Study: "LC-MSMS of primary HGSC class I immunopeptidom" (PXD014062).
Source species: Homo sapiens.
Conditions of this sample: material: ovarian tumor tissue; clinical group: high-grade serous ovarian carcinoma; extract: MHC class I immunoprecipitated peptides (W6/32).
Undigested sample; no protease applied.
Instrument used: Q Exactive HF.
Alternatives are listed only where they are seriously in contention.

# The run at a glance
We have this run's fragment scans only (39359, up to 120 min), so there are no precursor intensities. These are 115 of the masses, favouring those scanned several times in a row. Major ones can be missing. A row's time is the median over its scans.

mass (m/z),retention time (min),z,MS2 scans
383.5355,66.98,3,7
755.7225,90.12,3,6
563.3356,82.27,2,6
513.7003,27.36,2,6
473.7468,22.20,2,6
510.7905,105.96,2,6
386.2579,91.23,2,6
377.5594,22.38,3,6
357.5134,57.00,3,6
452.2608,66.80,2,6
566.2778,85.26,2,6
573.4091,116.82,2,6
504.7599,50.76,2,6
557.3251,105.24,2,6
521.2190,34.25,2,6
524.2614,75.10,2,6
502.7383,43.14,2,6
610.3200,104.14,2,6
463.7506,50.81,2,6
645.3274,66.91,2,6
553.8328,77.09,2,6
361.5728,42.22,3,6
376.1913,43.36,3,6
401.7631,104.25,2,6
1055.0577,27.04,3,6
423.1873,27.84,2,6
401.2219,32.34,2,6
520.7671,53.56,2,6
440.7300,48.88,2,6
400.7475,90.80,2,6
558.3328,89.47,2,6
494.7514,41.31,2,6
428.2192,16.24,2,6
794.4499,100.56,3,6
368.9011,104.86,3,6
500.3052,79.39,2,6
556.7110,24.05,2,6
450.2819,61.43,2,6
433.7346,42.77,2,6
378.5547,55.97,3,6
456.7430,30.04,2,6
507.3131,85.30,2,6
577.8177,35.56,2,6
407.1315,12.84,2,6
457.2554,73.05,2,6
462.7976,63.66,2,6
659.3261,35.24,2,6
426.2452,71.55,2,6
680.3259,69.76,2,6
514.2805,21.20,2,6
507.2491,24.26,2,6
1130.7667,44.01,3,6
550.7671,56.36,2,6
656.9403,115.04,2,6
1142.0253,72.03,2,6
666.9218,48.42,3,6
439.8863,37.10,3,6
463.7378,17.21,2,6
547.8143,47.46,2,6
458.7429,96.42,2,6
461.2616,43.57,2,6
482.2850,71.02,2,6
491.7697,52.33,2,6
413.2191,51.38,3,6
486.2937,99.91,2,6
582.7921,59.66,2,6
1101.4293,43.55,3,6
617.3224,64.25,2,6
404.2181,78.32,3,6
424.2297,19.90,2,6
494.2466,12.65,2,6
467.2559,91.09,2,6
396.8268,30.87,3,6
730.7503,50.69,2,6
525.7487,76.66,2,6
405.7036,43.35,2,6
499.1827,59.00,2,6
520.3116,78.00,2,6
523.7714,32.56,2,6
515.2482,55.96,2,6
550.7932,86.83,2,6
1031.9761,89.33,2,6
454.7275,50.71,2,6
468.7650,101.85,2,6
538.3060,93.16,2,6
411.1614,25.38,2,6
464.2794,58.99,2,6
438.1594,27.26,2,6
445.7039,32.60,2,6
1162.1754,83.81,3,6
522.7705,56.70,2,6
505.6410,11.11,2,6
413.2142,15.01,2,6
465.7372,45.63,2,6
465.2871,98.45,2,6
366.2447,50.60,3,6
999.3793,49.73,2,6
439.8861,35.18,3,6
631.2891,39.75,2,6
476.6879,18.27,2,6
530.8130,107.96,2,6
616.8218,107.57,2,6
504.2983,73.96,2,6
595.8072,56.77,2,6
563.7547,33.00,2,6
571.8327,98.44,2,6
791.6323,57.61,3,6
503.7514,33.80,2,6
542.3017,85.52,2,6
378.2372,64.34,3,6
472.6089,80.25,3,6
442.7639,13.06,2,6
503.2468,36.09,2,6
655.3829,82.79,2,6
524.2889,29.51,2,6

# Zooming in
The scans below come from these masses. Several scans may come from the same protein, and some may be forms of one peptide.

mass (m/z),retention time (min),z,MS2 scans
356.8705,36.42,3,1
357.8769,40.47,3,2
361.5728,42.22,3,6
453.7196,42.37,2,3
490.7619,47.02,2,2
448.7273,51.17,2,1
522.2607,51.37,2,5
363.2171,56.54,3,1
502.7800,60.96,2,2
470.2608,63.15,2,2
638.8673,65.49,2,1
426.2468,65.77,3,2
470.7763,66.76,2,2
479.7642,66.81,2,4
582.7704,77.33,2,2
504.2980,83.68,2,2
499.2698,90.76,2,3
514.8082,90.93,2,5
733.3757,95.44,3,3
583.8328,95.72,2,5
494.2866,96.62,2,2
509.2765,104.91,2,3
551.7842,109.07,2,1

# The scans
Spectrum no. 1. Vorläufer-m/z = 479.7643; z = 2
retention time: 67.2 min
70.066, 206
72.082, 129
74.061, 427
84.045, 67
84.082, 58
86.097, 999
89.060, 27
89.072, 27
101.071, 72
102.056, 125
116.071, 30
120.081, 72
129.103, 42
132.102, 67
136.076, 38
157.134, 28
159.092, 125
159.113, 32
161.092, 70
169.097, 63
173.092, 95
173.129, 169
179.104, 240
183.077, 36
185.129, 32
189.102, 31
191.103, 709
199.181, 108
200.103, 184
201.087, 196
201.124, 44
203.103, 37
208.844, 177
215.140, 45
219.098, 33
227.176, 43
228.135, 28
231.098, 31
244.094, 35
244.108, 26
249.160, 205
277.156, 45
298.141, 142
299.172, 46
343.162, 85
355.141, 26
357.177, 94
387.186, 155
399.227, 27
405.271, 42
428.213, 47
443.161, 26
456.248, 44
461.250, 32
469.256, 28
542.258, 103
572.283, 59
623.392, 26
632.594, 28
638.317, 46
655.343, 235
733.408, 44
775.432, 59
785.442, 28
Leading candidate: AQVENLITA 0.99
Protein: FXYD domain-containing ion transport regulator 6 (FXYD6, Q9H0Q3)
Peaks accounted for: 191.10 y2+; 200.10 b2+; 299.17 b3+; 428.21 b4+; 542.26 b5+; 655.34 b6+; 173.09 y2-H2O+; 183.08 b2-NH3+; 638.32 b6-NH3+; 343.16 int. VEN; 357.18 int. QVE; 456.25 int. VENL; 72.08 Imm-V; 74.06 Imm-T; 84.05 Imm-E-H2O; 86.10 Imm-L/I; 101.07 Imm-Q; 102.06 Imm-E

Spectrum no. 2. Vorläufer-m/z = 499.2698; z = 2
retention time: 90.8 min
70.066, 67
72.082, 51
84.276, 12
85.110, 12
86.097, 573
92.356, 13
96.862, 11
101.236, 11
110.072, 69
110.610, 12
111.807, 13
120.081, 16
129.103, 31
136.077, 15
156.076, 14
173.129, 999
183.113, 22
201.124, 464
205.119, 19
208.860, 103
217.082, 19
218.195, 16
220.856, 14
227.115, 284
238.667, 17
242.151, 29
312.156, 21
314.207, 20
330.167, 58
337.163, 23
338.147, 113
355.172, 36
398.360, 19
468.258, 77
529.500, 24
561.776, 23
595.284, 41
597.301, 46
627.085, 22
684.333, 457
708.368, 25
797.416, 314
Leading candidate: SLLSELQHA 0.99
Protein: Guanylate-binding protein 5 (GBP5, Q96PP8)
Peaks accounted for: 227.12 y2+; 355.17 y3+; 468.26 y4+; 597.30 y5+; 684.33 y6+; 797.42 y7+; 201.12 b2+; 314.21 b3+; 337.16 y3-H2O+; 338.15 y3-NH3+; 183.11 b2-H2O+; 173.13 a2+; 217.08 int. SE; 242.15 int. LQ; 312.16 int. LSE-H2O; 330.17 int. LSE; 86.10 Imm-L/I; 110.07 Imm-H

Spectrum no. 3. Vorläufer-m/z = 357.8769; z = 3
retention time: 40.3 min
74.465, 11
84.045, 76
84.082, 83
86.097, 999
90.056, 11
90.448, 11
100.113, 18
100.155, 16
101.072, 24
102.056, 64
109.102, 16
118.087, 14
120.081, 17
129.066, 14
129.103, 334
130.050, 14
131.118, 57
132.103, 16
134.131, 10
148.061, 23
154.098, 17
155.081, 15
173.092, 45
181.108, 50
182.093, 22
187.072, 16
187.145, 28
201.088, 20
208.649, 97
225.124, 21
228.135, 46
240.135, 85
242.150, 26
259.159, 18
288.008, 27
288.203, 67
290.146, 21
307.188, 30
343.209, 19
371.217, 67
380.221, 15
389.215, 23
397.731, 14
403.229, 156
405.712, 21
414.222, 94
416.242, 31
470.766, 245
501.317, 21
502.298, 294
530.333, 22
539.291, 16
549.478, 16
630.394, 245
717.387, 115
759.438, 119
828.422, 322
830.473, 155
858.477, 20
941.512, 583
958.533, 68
Leading candidate: IQAEKVDRL 0.99
Protein: Dynein regulatory complex protein 11 (IQCA1, Q86XH1)
Peaks accounted for: 132.10 y1+; 288.20 y2+; 403.23 y3+; 502.30 y4+; 630.39 y5+; 759.44 y6+; 380.22 y6++; 830.47 y7+; 958.53 y8+; 242.15 b2+; 470.77 b8++; 307.19 y5-NH3++; 371.22 y6-H2O++; 941.51 y8-NH3+; 225.12 b2-NH3+; 173.09 int. AE-CO; 201.09 int. AE; 84.05 Imm-E-H2O; 84.08 Imm-K-NH3; 86.10 Imm-L/I; 101.07 Imm-Q; 102.06 Imm-E

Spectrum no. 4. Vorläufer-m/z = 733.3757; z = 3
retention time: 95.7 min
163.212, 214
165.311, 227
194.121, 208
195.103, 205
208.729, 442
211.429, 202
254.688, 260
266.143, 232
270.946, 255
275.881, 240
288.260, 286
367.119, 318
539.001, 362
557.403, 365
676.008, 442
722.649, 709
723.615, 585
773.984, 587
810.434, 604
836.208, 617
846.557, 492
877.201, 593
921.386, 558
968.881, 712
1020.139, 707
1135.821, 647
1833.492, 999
Leading candidate: no peptide assigned

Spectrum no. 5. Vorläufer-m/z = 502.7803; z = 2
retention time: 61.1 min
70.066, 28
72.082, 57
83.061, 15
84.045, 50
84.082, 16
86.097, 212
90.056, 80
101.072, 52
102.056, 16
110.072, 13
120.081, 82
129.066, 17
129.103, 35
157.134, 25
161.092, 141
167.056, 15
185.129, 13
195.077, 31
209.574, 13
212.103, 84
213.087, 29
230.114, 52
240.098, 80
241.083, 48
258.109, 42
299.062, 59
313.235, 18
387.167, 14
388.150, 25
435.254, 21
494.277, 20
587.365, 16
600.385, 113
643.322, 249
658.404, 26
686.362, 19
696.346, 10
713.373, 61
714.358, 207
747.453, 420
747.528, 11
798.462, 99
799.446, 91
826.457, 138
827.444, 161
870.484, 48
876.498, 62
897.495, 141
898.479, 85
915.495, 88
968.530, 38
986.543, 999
Leading candidate: QEFVRALAA 0.99
Protein: Small ribosomal subunit protein eS19 (RPS19, P39019)
Peaks accounted for: 90.06 y1+; 161.09 y2+; 600.39 y6+; 747.45 y7+; 876.50 y8+; 258.11 b2+; 240.10 b2-H2O+; 241.08 b2-NH3+; 387.17 b3-H2O+; 388.15 b3-NH3+; 643.32 b5-NH3+; 713.37 b6-H2O+; 714.36 b6-NH3+; 826.46 b7-H2O+; 827.44 b7-NH3+; 897.50 b8-H2O+; 898.48 b8-NH3+; 101.07 a1+; 230.11 a2+; 157.13 int. AL-CO; 185.13 int. AL; 72.08 Imm-V; 84.05 Imm-E-H2O; 86.10 Imm-L/I; 102.06 Imm-E; 120.08 Imm-F

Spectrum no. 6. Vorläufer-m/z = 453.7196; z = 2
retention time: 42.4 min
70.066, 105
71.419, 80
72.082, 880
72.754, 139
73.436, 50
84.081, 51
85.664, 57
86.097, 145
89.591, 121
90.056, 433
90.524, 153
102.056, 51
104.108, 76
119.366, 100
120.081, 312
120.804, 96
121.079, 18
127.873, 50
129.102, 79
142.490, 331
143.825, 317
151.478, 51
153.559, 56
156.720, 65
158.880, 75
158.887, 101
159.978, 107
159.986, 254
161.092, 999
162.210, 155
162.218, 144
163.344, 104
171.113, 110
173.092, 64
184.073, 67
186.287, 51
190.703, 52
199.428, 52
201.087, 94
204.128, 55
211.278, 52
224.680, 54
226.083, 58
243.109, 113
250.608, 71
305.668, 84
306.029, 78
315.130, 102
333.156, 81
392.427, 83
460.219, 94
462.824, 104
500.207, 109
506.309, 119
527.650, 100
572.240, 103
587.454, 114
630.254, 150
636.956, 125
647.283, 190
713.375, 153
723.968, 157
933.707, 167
Leading candidate: AENQGFVAA 0.99
Protein: AP-5 complex subunit beta-1 (AP5B1, Q2VPB7)
Peaks accounted for: 90.06 y1+; 161.09 y2+; 201.09 b2+; 315.13 b3+; 500.21 b5+; 647.28 b6+; 630.25 b6-NH3+; 173.09 a2+; 333.16 int. QGF; 72.08 Imm-V; 102.06 Imm-E; 120.08 Imm-F

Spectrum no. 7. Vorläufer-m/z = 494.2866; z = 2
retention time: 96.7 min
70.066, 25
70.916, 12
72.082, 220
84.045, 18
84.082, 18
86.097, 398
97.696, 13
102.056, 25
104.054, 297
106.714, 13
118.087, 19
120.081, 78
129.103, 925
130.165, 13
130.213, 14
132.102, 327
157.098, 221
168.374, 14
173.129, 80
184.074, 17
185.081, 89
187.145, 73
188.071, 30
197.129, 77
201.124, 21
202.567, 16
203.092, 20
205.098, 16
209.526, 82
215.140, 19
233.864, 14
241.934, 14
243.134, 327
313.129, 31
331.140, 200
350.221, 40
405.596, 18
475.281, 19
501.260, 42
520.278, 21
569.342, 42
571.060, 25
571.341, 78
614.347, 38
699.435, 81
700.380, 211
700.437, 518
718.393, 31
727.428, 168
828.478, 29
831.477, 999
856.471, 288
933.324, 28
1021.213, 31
Leading candidate: GVMGRILEL 0.99
Protein: Dynein regulatory complex protein 11 (IQCA1, Q86XH1)
Peaks accounted for: 132.10 y1+; 700.44 y6+; 831.48 y7+; 157.10 b2+; 501.26 b5+; 614.35 b6+; 727.43 b7+; 856.47 b8+; 243.13 y2-H2O+; 129.10 a2+; 699.44 a7+; 828.48 a8+; 72.08 Imm-V; 84.05 Imm-E-H2O; 86.10 Imm-L/I; 102.06 Imm-E; 104.05 Imm-M

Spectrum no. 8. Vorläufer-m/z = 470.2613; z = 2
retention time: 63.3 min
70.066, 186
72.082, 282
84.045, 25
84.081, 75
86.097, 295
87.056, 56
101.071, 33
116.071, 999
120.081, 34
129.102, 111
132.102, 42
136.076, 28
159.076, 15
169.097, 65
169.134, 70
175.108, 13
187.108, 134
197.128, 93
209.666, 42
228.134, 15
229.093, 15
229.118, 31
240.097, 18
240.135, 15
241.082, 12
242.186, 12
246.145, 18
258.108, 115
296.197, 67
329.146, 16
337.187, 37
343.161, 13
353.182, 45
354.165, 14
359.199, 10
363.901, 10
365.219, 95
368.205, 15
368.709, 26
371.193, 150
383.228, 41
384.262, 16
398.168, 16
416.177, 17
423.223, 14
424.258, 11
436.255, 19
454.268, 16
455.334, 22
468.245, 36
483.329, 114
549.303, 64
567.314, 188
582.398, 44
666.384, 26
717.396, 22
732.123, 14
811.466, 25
Leading candidate: QEIPVVSAP 0.99
Protein: Homocysteine-responsive endoplasmic reticulum-resident ubiquitin-like domain member 1 protein (HERPUD1, Q15011)
Peaks accounted for: 116.07 y1+; 187.11 y2+; 258.11 b2+; 371.19 b3+; 468.25 b4+; 567.31 b5+; 666.38 b6+; 169.10 y2-H2O+; 454.27 y5-H2O+; 240.10 b2-H2O+; 241.08 b2-NH3+; 353.18 b3-H2O+; 354.17 b3-NH3+; 549.30 b5-H2O+; 101.07 a1+; 159.08 int. SA; 169.13 int. PV-CO; 197.13 int. PV; 296.20 int. PVV; 383.23 int. PVVS; 70.07 Imm-P; 72.08 Imm-V; 84.05 Imm-E-H2O; 86.10 Imm-L/I

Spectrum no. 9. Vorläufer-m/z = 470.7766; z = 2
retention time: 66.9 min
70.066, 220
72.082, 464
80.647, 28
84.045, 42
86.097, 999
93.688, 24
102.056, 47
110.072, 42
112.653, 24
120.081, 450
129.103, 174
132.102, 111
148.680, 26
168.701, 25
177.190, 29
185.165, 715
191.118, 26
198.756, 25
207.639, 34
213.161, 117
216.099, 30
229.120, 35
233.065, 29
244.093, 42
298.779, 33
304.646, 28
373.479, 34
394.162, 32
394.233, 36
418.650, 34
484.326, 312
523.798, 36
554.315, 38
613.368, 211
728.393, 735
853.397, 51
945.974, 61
Leading candidate: no peptide assigned

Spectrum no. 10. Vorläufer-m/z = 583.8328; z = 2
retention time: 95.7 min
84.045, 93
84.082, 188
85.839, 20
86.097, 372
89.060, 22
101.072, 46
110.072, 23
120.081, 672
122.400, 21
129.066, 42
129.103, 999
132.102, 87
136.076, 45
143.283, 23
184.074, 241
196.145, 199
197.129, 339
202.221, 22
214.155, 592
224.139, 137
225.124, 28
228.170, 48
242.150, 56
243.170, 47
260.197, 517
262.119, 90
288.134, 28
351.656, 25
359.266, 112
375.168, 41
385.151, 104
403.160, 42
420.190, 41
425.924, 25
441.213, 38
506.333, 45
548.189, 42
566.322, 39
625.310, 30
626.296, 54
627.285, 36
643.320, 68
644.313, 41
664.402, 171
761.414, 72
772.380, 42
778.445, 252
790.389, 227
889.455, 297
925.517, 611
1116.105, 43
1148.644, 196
Leading candidate: QIFNGTFVKL 0.99
Protein: Large ribosomal subunit protein uL30 (RPL7, P18124)
Peaks accounted for: 132.10 y1+; 260.20 y2+; 359.27 y3+; 506.33 y4+; 664.40 y6+; 778.45 y7+; 925.52 y8+; 242.15 b2+; 243.17 y2-NH3+; 761.41 y7-NH3+; 224.14 b2-H2O+; 225.12 b2-NH3+; 643.32 b6-H2O+; 790.39 b7-H2O+; 889.46 b8-H2O+; 101.07 a1+; 214.16 a2+; 228.17 int. VK; 262.12 int. FN; 420.19 int. FNGT; 84.05 Imm-Q-NH3; 84.08 Imm-K-NH3; 86.10 Imm-L/I; 120.08 Imm-F

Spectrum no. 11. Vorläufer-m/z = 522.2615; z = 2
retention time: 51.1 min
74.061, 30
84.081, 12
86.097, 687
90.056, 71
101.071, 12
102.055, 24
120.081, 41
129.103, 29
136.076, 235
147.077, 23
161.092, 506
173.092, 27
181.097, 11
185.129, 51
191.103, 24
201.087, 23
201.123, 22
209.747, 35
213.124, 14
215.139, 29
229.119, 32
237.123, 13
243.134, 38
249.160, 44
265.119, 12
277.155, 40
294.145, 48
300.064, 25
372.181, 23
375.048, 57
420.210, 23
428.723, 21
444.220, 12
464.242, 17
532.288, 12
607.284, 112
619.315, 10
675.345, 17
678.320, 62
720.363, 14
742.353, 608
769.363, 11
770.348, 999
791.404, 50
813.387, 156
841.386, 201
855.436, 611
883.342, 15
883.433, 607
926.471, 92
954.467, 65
Leading candidate: GERTYYIAA 0.98
Protein: Ceruloplasmin (CP, P00450)
Peaks accounted for: 90.06 y1+; 161.09 y2+; 444.22 b4+; 607.28 b5+; 770.35 b6+; 883.43 b7+; 954.47 b8+; 742.35 a6+; 855.44 a7+; 926.47 a8+; 185.13 int. IA; 237.12 int. TY-CO; 249.16 int. YI-CO; 265.12 int. TY; 277.16 int. YI; 74.06 Imm-T; 86.10 Imm-L/I; 102.06 Imm-E; 136.08 Imm-Y

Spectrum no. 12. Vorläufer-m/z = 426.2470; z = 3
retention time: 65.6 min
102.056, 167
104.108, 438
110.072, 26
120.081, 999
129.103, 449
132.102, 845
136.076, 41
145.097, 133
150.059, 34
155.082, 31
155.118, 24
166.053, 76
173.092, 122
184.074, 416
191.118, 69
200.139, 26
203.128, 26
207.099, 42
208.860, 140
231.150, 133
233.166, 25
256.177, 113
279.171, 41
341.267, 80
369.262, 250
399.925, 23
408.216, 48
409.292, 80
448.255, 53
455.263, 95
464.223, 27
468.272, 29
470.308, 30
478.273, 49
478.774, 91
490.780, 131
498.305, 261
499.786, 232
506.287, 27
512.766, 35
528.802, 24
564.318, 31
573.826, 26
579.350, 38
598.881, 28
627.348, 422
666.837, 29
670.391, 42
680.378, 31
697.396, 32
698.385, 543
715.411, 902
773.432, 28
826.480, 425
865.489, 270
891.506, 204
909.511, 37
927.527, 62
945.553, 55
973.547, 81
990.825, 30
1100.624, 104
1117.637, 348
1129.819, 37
Leading candidate: RVIEEAKTAFL 0.99
Protein: Heme oxygenase 1 (HMOX1, P09601)
Peaks accounted for: 132.10 y1+; 279.17 y2+; 579.35 y5+; 256.18 b2+; 369.26 b3+; 498.31 b4+; 627.35 b5+; 698.39 b6+; 826.48 b7+; 927.53 b8+; 499.79 b9++; 680.38 b6-H2O+; 909.51 b8-H2O+; 455.26 b8-H2O++; 490.78 b9-H2O++; 564.32 b10-H2O++; 341.27 a3+; 470.31 a4+; 670.39 a6+; 145.10 int. TA-CO; 155.08 int. TA-H2O; 173.09 int. TA; 200.14 int. AK; 448.26 int. KTAF; 102.06 Imm-E; 120.08 Imm-F

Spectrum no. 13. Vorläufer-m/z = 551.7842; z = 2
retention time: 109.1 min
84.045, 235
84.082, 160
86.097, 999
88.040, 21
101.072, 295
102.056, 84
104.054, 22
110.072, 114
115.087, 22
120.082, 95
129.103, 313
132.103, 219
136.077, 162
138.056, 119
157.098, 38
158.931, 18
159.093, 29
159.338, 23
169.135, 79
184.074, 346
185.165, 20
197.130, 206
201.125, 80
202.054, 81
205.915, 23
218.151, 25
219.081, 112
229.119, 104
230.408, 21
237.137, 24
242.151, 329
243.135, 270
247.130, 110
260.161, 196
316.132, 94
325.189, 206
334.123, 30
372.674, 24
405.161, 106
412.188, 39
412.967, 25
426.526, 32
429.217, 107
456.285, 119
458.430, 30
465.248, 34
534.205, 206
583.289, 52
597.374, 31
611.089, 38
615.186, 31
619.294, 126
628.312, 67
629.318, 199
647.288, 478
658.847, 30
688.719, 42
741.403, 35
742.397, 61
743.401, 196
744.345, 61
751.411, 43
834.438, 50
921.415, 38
Leading candidate: AM(ox)WELPVQI 0.99
Protein: Galactoside alpha-(1,2)-fucosyltransferase 2 (FUT2, Q10981)
Peaks accounted for: 132.10 y1+; 260.16 y2+; 456.29 y4+; 219.08 b2+; 405.16 b3+; 534.21 b4+; 647.29 b5+; 744.35 b6+; 242.15 y2-H2O+; 243.14 y2-NH3+; 583.29 b5-CH4SO+; 619.29 a5+; 325.19 int. PVQ; 429.22 int. WEL; 84.05 Imm-E-H2O; 86.10 Imm-L/I; 101.07 Imm-Q; 102.06 Imm-E; 104.05 Imm-M; 159.09 Imm-W

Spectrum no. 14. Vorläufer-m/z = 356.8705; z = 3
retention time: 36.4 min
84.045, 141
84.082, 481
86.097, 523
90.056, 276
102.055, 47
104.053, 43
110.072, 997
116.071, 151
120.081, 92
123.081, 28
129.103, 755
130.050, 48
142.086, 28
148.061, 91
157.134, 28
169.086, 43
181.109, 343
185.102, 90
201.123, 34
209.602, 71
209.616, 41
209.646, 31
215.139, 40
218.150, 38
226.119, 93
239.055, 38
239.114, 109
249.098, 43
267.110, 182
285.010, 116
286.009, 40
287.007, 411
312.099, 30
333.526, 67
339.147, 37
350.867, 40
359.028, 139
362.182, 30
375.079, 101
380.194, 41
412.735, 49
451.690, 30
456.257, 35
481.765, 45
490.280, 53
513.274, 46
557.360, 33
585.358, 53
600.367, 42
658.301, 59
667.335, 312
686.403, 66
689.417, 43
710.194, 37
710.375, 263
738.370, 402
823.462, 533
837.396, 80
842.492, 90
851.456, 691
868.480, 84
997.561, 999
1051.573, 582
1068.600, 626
Leading candidate: HEIMRALKA 0.99
Protein: Enoyl-CoA delta isomerase 2 (ECI2, O75521)
Peaks accounted for: 90.06 y1+; 218.15 y2+; 689.42 y6+; 267.11 b2+; 380.19 b3+; 667.34 b5+; 738.37 b6+; 851.46 b7+; 490.28 b8++; 201.12 y2-NH3+; 249.10 b2-H2O+; 362.18 b3-H2O+; 481.77 b8-NH3++; 239.11 a2+; 710.38 a6+; 823.46 a7+; 350.87 parent-H2O+++; 1068.60 parent+; 84.05 Imm-E-H2O; 84.08 Imm-K-NH3; 86.10 Imm-L/I; 102.06 Imm-E; 104.05 Imm-M; 110.07 Imm-H

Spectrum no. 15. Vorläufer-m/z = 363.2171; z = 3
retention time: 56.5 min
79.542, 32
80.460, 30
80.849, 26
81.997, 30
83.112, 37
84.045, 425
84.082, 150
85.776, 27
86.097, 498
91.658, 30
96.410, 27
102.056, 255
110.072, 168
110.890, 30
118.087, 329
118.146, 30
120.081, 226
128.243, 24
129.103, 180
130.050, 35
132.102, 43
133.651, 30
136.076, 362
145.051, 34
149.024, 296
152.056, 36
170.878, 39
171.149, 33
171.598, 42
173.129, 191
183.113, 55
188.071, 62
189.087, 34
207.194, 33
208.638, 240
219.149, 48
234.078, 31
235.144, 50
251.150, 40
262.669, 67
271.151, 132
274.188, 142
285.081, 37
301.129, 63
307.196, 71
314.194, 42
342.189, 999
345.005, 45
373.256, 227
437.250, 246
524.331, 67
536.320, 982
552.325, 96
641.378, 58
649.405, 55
Leading candidate: NRAPIYVRV 0.99
Protein: Sulfotransferase 1A3 (SULT1A3, P0DMM9)
Peaks accounted for: 118.09 y1+; 274.19 y2+; 373.26 y3+; 536.32 y4+; 649.41 y5+; 271.15 b2+; 342.19 b3+; 171.60 b3++; 552.33 b5+; 314.19 a3+; 524.33 a5+; 86.10 Imm-L/I; 136.08 Imm-Y

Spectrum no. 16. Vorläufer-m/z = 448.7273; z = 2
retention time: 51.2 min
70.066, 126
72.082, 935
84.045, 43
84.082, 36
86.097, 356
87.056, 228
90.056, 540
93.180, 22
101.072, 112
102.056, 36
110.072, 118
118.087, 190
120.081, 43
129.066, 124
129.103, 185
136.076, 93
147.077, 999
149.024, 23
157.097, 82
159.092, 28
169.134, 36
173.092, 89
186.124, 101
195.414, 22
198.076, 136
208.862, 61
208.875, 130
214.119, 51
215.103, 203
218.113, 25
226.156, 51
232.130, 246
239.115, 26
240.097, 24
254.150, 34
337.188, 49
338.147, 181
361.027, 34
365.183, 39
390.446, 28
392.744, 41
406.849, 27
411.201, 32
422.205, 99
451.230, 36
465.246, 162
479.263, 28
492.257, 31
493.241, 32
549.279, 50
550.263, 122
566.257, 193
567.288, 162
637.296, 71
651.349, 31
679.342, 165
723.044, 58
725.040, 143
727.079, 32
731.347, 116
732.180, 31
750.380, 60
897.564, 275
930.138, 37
Leading candidate: AEHLDLAGA 0.99
Protein: Liprin-beta-1 (PPFIBP1, Q86W92)
Peaks accounted for: 90.06 y1+; 147.08 y2+; 218.11 y3+; 338.15 b3+; 451.23 b4+; 566.26 b5+; 679.34 b6+; 750.38 b7+; 129.07 y2-H2O+; 173.09 a2+; 651.35 a6+; 479.26 int. HLDL; 84.05 Imm-E-H2O; 86.10 Imm-L/I; 102.06 Imm-E; 110.07 Imm-H

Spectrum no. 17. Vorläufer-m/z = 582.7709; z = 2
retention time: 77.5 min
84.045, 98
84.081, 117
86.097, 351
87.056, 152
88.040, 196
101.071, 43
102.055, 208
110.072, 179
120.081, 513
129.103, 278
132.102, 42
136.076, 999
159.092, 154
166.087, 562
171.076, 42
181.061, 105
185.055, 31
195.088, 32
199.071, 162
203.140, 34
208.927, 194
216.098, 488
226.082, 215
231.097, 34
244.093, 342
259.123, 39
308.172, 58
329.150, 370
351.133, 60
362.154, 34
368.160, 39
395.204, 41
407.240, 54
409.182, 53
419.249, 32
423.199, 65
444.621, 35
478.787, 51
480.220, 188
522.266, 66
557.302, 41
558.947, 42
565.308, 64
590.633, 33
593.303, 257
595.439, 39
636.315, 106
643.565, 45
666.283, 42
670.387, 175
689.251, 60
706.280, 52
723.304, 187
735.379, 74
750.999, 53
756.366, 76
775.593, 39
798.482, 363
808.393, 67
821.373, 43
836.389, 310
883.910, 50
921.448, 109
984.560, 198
Leading candidate: NEADVHGIYF 0.99
Protein: Ceruloplasmin (CP, P00450)
Peaks accounted for: 166.09 y1+; 329.15 y2+; 636.32 y5+; 735.38 y6+; 921.45 y8+; 244.09 b2+; 666.28 b6+; 723.30 b7+; 362.15 b7++; 836.39 b8+; 226.08 b2-H2O+; 706.28 b7-NH3+; 87.06 a1+; 216.10 a2+; 808.39 a8+; 195.09 int. HG; 308.17 int. HGI; 407.24 int. VHGI; 409.18 int. DVHG; 423.20 int. ADVH; 84.05 Imm-E-H2O; 86.10 Imm-L/I; 88.04 Imm-D; 102.06 Imm-E; 110.07 Imm-H; 120.08 Imm-F; 136.08 Imm-Y

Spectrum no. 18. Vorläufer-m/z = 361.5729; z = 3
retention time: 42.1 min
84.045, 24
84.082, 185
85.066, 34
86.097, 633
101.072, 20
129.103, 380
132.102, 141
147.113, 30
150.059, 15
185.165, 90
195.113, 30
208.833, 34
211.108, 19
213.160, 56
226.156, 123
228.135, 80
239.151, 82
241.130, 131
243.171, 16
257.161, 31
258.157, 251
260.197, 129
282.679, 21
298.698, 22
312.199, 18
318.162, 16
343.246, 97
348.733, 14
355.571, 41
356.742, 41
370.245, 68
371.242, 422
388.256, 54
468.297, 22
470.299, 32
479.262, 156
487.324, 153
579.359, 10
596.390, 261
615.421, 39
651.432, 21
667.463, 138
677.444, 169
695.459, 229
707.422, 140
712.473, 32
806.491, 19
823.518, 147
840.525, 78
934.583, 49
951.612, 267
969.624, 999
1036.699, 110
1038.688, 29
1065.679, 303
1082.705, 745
Leading candidate: TRIPKVQKL 0.99
Protein: Heat shock 70 kDa protein 1A (HSPA1A, P0DMV8) (or a close relative)
Peaks accounted for: 132.10 y1+; 260.20 y2+; 388.26 y3+; 487.32 y4+; 615.42 y5+; 712.47 y6+; 356.74 y6++; 258.16 b2+; 371.24 b3+; 468.30 b4+; 596.39 b5+; 298.70 b5++; 695.46 b6+; 823.52 b7+; 951.61 b8+; 243.17 y2-NH3+; 370.25 y3-H2O+; 470.30 y4-NH3+; 241.13 b2-NH3+; 579.36 b5-NH3+; 677.44 b6-H2O+; 806.49 b7-NH3+; 934.58 b8-NH3+; 343.25 a3+; 667.46 a6+; 355.57 parent-H2O+++; 1082.71 parent+; 226.16 int. PK; 228.14 int. VQ; 257.16 int. QK; 84.05 Imm-Q-NH3; 84.08 Imm-K-NH3; 86.10 Imm-L/I; 101.07 Imm-Q

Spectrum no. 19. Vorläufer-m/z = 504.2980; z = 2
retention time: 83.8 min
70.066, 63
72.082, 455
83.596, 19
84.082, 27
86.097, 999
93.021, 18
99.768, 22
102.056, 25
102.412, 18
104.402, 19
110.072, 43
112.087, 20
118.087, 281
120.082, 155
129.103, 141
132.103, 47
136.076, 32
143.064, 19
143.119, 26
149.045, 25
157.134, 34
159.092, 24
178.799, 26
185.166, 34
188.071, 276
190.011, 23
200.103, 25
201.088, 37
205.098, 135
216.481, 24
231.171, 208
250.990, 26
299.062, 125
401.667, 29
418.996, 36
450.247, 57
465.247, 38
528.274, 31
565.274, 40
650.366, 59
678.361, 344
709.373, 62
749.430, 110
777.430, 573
Leading candidate: AQIHDLVLV 0.99
Protein: Heat shock 70 kDa protein 1A (HSPA1A, P0DMV8)
Peaks accounted for: 118.09 y1+; 231.17 y2+; 200.10 b2+; 450.25 b4+; 565.27 b5+; 678.36 b6+; 777.43 b7+; 650.37 a6+; 749.43 a7+; 465.25 int. HDLV; 72.08 Imm-V; 86.10 Imm-L/I; 110.07 Imm-H

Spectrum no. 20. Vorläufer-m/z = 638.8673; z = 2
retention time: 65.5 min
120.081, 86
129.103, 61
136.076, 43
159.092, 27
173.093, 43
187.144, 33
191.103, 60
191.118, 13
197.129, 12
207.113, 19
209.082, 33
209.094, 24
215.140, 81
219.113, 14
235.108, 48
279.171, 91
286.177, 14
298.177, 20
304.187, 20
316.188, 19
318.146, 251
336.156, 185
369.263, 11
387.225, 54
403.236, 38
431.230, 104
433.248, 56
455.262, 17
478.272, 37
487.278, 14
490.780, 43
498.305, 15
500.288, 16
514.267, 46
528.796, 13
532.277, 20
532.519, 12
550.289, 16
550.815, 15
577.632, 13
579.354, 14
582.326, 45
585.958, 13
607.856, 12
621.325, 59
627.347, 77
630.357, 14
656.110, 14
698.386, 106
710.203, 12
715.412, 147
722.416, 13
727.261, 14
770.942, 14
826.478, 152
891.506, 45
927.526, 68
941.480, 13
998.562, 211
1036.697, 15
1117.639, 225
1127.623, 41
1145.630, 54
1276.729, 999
Same neutral mass as scan 12, in a different charge state and at about the same time. The peaks in common include scan 12's b3+, b4+, b5+, b6+, b7+, b8+, y2+ and y5+.
Leading candidate: RVIEEAKTAFL 0.99
Protein: Heme oxygenase 1 (HMOX1, P09601)
Peaks accounted for: 279.17 y2+; 579.35 y5+; 369.26 b3+; 498.31 b4+; 627.35 b5+; 698.39 b6+; 826.48 b7+; 927.53 b8+; 998.56 b9+; 1145.63 b10+; 433.25 y4-H2O+; 455.26 b8-H2O++; 490.78 b9-H2O++; 1127.62 b10-H2O+; 1117.64 a10+; 630.36 parent-NH3++; 1276.73 parent+; 120.08 Imm-F

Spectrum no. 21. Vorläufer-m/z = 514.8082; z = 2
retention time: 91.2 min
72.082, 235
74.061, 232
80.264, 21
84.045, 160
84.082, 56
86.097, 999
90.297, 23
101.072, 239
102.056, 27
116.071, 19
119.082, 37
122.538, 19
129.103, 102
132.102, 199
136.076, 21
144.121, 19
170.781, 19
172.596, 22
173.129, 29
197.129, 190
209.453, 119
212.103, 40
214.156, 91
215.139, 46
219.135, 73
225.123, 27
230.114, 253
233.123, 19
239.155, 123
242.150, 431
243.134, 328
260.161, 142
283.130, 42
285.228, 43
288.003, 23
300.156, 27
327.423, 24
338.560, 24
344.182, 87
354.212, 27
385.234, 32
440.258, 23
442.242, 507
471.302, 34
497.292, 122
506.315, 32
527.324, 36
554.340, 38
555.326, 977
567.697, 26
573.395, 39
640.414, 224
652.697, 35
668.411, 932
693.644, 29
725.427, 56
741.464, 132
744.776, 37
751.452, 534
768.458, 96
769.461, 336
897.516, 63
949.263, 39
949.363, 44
Leading candidate: TRSPLLTQL 0.98
Protein: B box and SPRY domain-containing protein (BSPRY, Q5W0U4)
Peaks accounted for: 132.10 y1+; 260.16 y2+; 442.24 b4+; 555.33 b5+; 668.41 b6+; 769.46 b7+; 385.23 b7++; 897.52 b8+; 242.15 y2-H2O+; 243.13 y2-NH3+; 344.18 y3-NH3+; 751.45 b7-H2O+; 440.26 b8-H2O++; 74.06 a1+; 640.41 a6+; 741.46 a7+; 197.13 int. LT-H2O; 212.10 int. TQ-H2O; 215.14 int. LT; 230.11 int. TQ; 84.05 Imm-Q-NH3; 86.10 Imm-L/I; 101.07 Imm-Q

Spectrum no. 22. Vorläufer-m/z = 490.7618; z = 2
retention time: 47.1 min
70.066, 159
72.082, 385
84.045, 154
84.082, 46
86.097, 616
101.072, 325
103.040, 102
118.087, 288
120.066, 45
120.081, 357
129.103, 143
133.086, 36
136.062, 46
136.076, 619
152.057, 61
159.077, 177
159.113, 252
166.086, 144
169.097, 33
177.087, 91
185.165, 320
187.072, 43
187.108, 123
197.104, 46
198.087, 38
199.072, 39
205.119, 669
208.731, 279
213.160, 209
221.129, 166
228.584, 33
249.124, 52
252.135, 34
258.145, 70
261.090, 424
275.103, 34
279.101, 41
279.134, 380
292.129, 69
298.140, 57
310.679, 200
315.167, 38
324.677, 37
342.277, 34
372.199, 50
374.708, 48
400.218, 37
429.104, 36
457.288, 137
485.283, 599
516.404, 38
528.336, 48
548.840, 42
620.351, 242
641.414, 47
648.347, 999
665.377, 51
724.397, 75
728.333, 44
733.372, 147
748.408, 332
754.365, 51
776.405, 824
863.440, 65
Leading candidate: GRASIYQSV 0.98
Protein: Flavin-containing monooxygenase 2 (FMO2, Q99518) (or a close relative)
Peaks accounted for: 118.09 y1+; 205.12 y2+; 372.20 b4+; 485.28 b5+; 648.35 b6+; 324.68 b6++; 776.41 b7+; 863.44 b8+; 187.11 y2-H2O+; 315.17 y3-H2O+; 197.10 b2-NH3+; 457.29 a5+; 620.35 a6+; 748.41 a7+; 159.08 int. AS; 292.13 int. YQ; 72.08 Imm-V; 84.05 Imm-Q-NH3; 86.10 Imm-L/I; 101.07 Imm-Q; 136.08 Imm-Y

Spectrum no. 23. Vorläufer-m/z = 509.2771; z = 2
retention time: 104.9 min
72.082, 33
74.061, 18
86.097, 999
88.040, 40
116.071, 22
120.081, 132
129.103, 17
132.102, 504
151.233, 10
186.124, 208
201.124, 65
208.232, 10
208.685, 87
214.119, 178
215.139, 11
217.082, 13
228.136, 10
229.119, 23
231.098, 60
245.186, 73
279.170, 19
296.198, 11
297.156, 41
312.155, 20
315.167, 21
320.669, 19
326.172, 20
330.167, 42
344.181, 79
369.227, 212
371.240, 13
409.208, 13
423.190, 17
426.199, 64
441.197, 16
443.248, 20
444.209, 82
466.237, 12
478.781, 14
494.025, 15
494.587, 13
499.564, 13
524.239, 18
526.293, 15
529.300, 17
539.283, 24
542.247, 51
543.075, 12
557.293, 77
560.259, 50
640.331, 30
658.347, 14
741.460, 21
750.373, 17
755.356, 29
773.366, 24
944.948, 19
Leading candidate: NVTELTDLL 0.99
Protein: Guanylate-binding protein 5 (GBP5, Q96PP8)
Peaks accounted for: 132.10 y1+; 245.19 y2+; 214.12 b2+; 315.17 b3+; 444.21 b4+; 557.29 b5+; 658.35 b6+; 773.37 b7+; 443.25 y4-H2O+; 297.16 b3-H2O+; 426.20 b4-H2O+; 539.28 b5-H2O+; 640.33 b6-H2O+; 755.36 b7-H2O+; 186.12 a2+; 529.30 a5+; 201.12 int. VT; 215.14 int. LT; 217.08 int. TD; 229.12 int. DL; 231.10 int. TE; 312.16 int. VTE-H2O; 326.17 int. TEL-H2O; 330.17 int. VTE; 344.18 int. TEL; 72.08 Imm-V; 74.06 Imm-T; 86.10 Imm-L/I; 88.04 Imm-D

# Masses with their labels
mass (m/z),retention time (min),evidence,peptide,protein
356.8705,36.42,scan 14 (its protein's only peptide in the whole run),HEIMRALKA,ECI2 (rests on one peptide)
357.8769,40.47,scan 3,IQAEKVDRL,IQCA1
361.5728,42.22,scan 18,TRIPKVQKL,HSPA1A (or a close relative)
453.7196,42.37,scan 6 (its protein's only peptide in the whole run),AENQGFVAA,AP5B1 (rests on one peptide)
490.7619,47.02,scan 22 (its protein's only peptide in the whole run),GRASIYQSV,FMO2 (or a close relative) (rests on one peptide)
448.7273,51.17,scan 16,AEHLDLAGA,PPFIBP1
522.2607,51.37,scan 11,GERTYYIAA,CP
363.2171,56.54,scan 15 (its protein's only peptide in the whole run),NRAPIYVRV,SULT1A3 (rests on one peptide)
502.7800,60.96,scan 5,QEFVRALAA,RPS19
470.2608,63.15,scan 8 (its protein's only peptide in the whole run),QEIPVVSAP,HERPUD1 (rests on one peptide)
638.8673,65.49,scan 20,RVIEEAKTAFL,HMOX1
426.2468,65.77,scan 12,RVIEEAKTAFL,HMOX1
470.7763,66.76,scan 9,no label,-
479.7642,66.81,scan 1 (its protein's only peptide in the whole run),AQVENLITA,FXYD6 (rests on one peptide)
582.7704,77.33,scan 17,NEADVHGIYF,CP
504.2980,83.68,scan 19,AQIHDLVLV,HSPA1A
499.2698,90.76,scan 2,SLLSELQHA,GBP5
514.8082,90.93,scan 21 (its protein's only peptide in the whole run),TRSPLLTQL,BSPRY (rests on one peptide)
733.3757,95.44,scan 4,no label,-
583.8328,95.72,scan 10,QIFNGTFVKL,RPL7
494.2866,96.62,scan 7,GVMGRILEL,IQCA1
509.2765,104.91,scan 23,NVTELTDLL,GBP5
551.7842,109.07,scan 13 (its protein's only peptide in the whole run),AM(ox)WELPVQI,FUT2 (rests on one peptide)

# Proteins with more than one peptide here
- Scans 2 and 23: 2 peptides of Guanylate-binding protein 5 (GBP5, Q96PP8). These scans cover residues 144-152 and 565-573 of its 586 residues.
- Scans 3 and 7: 2 peptides of Dynein regulatory complex protein 11 (IQCA1, Q86XH1). These scans cover residues 78-86 and 254-262 of its 822 residues.
- Scans 11 and 17: 2 peptides of Ceruloplasmin (CP, P00450). These scans cover residues 651-660 and 730-738 of its 1065 residues.
- Scans 18 and 19: 2 peptides of Heat shock 70 kDa protein 1A (HSPA1A, P0DMV8). These scans cover residues 329-337 and 341-349 of its 641 residues. 1 of the peptides could also come from a close relative.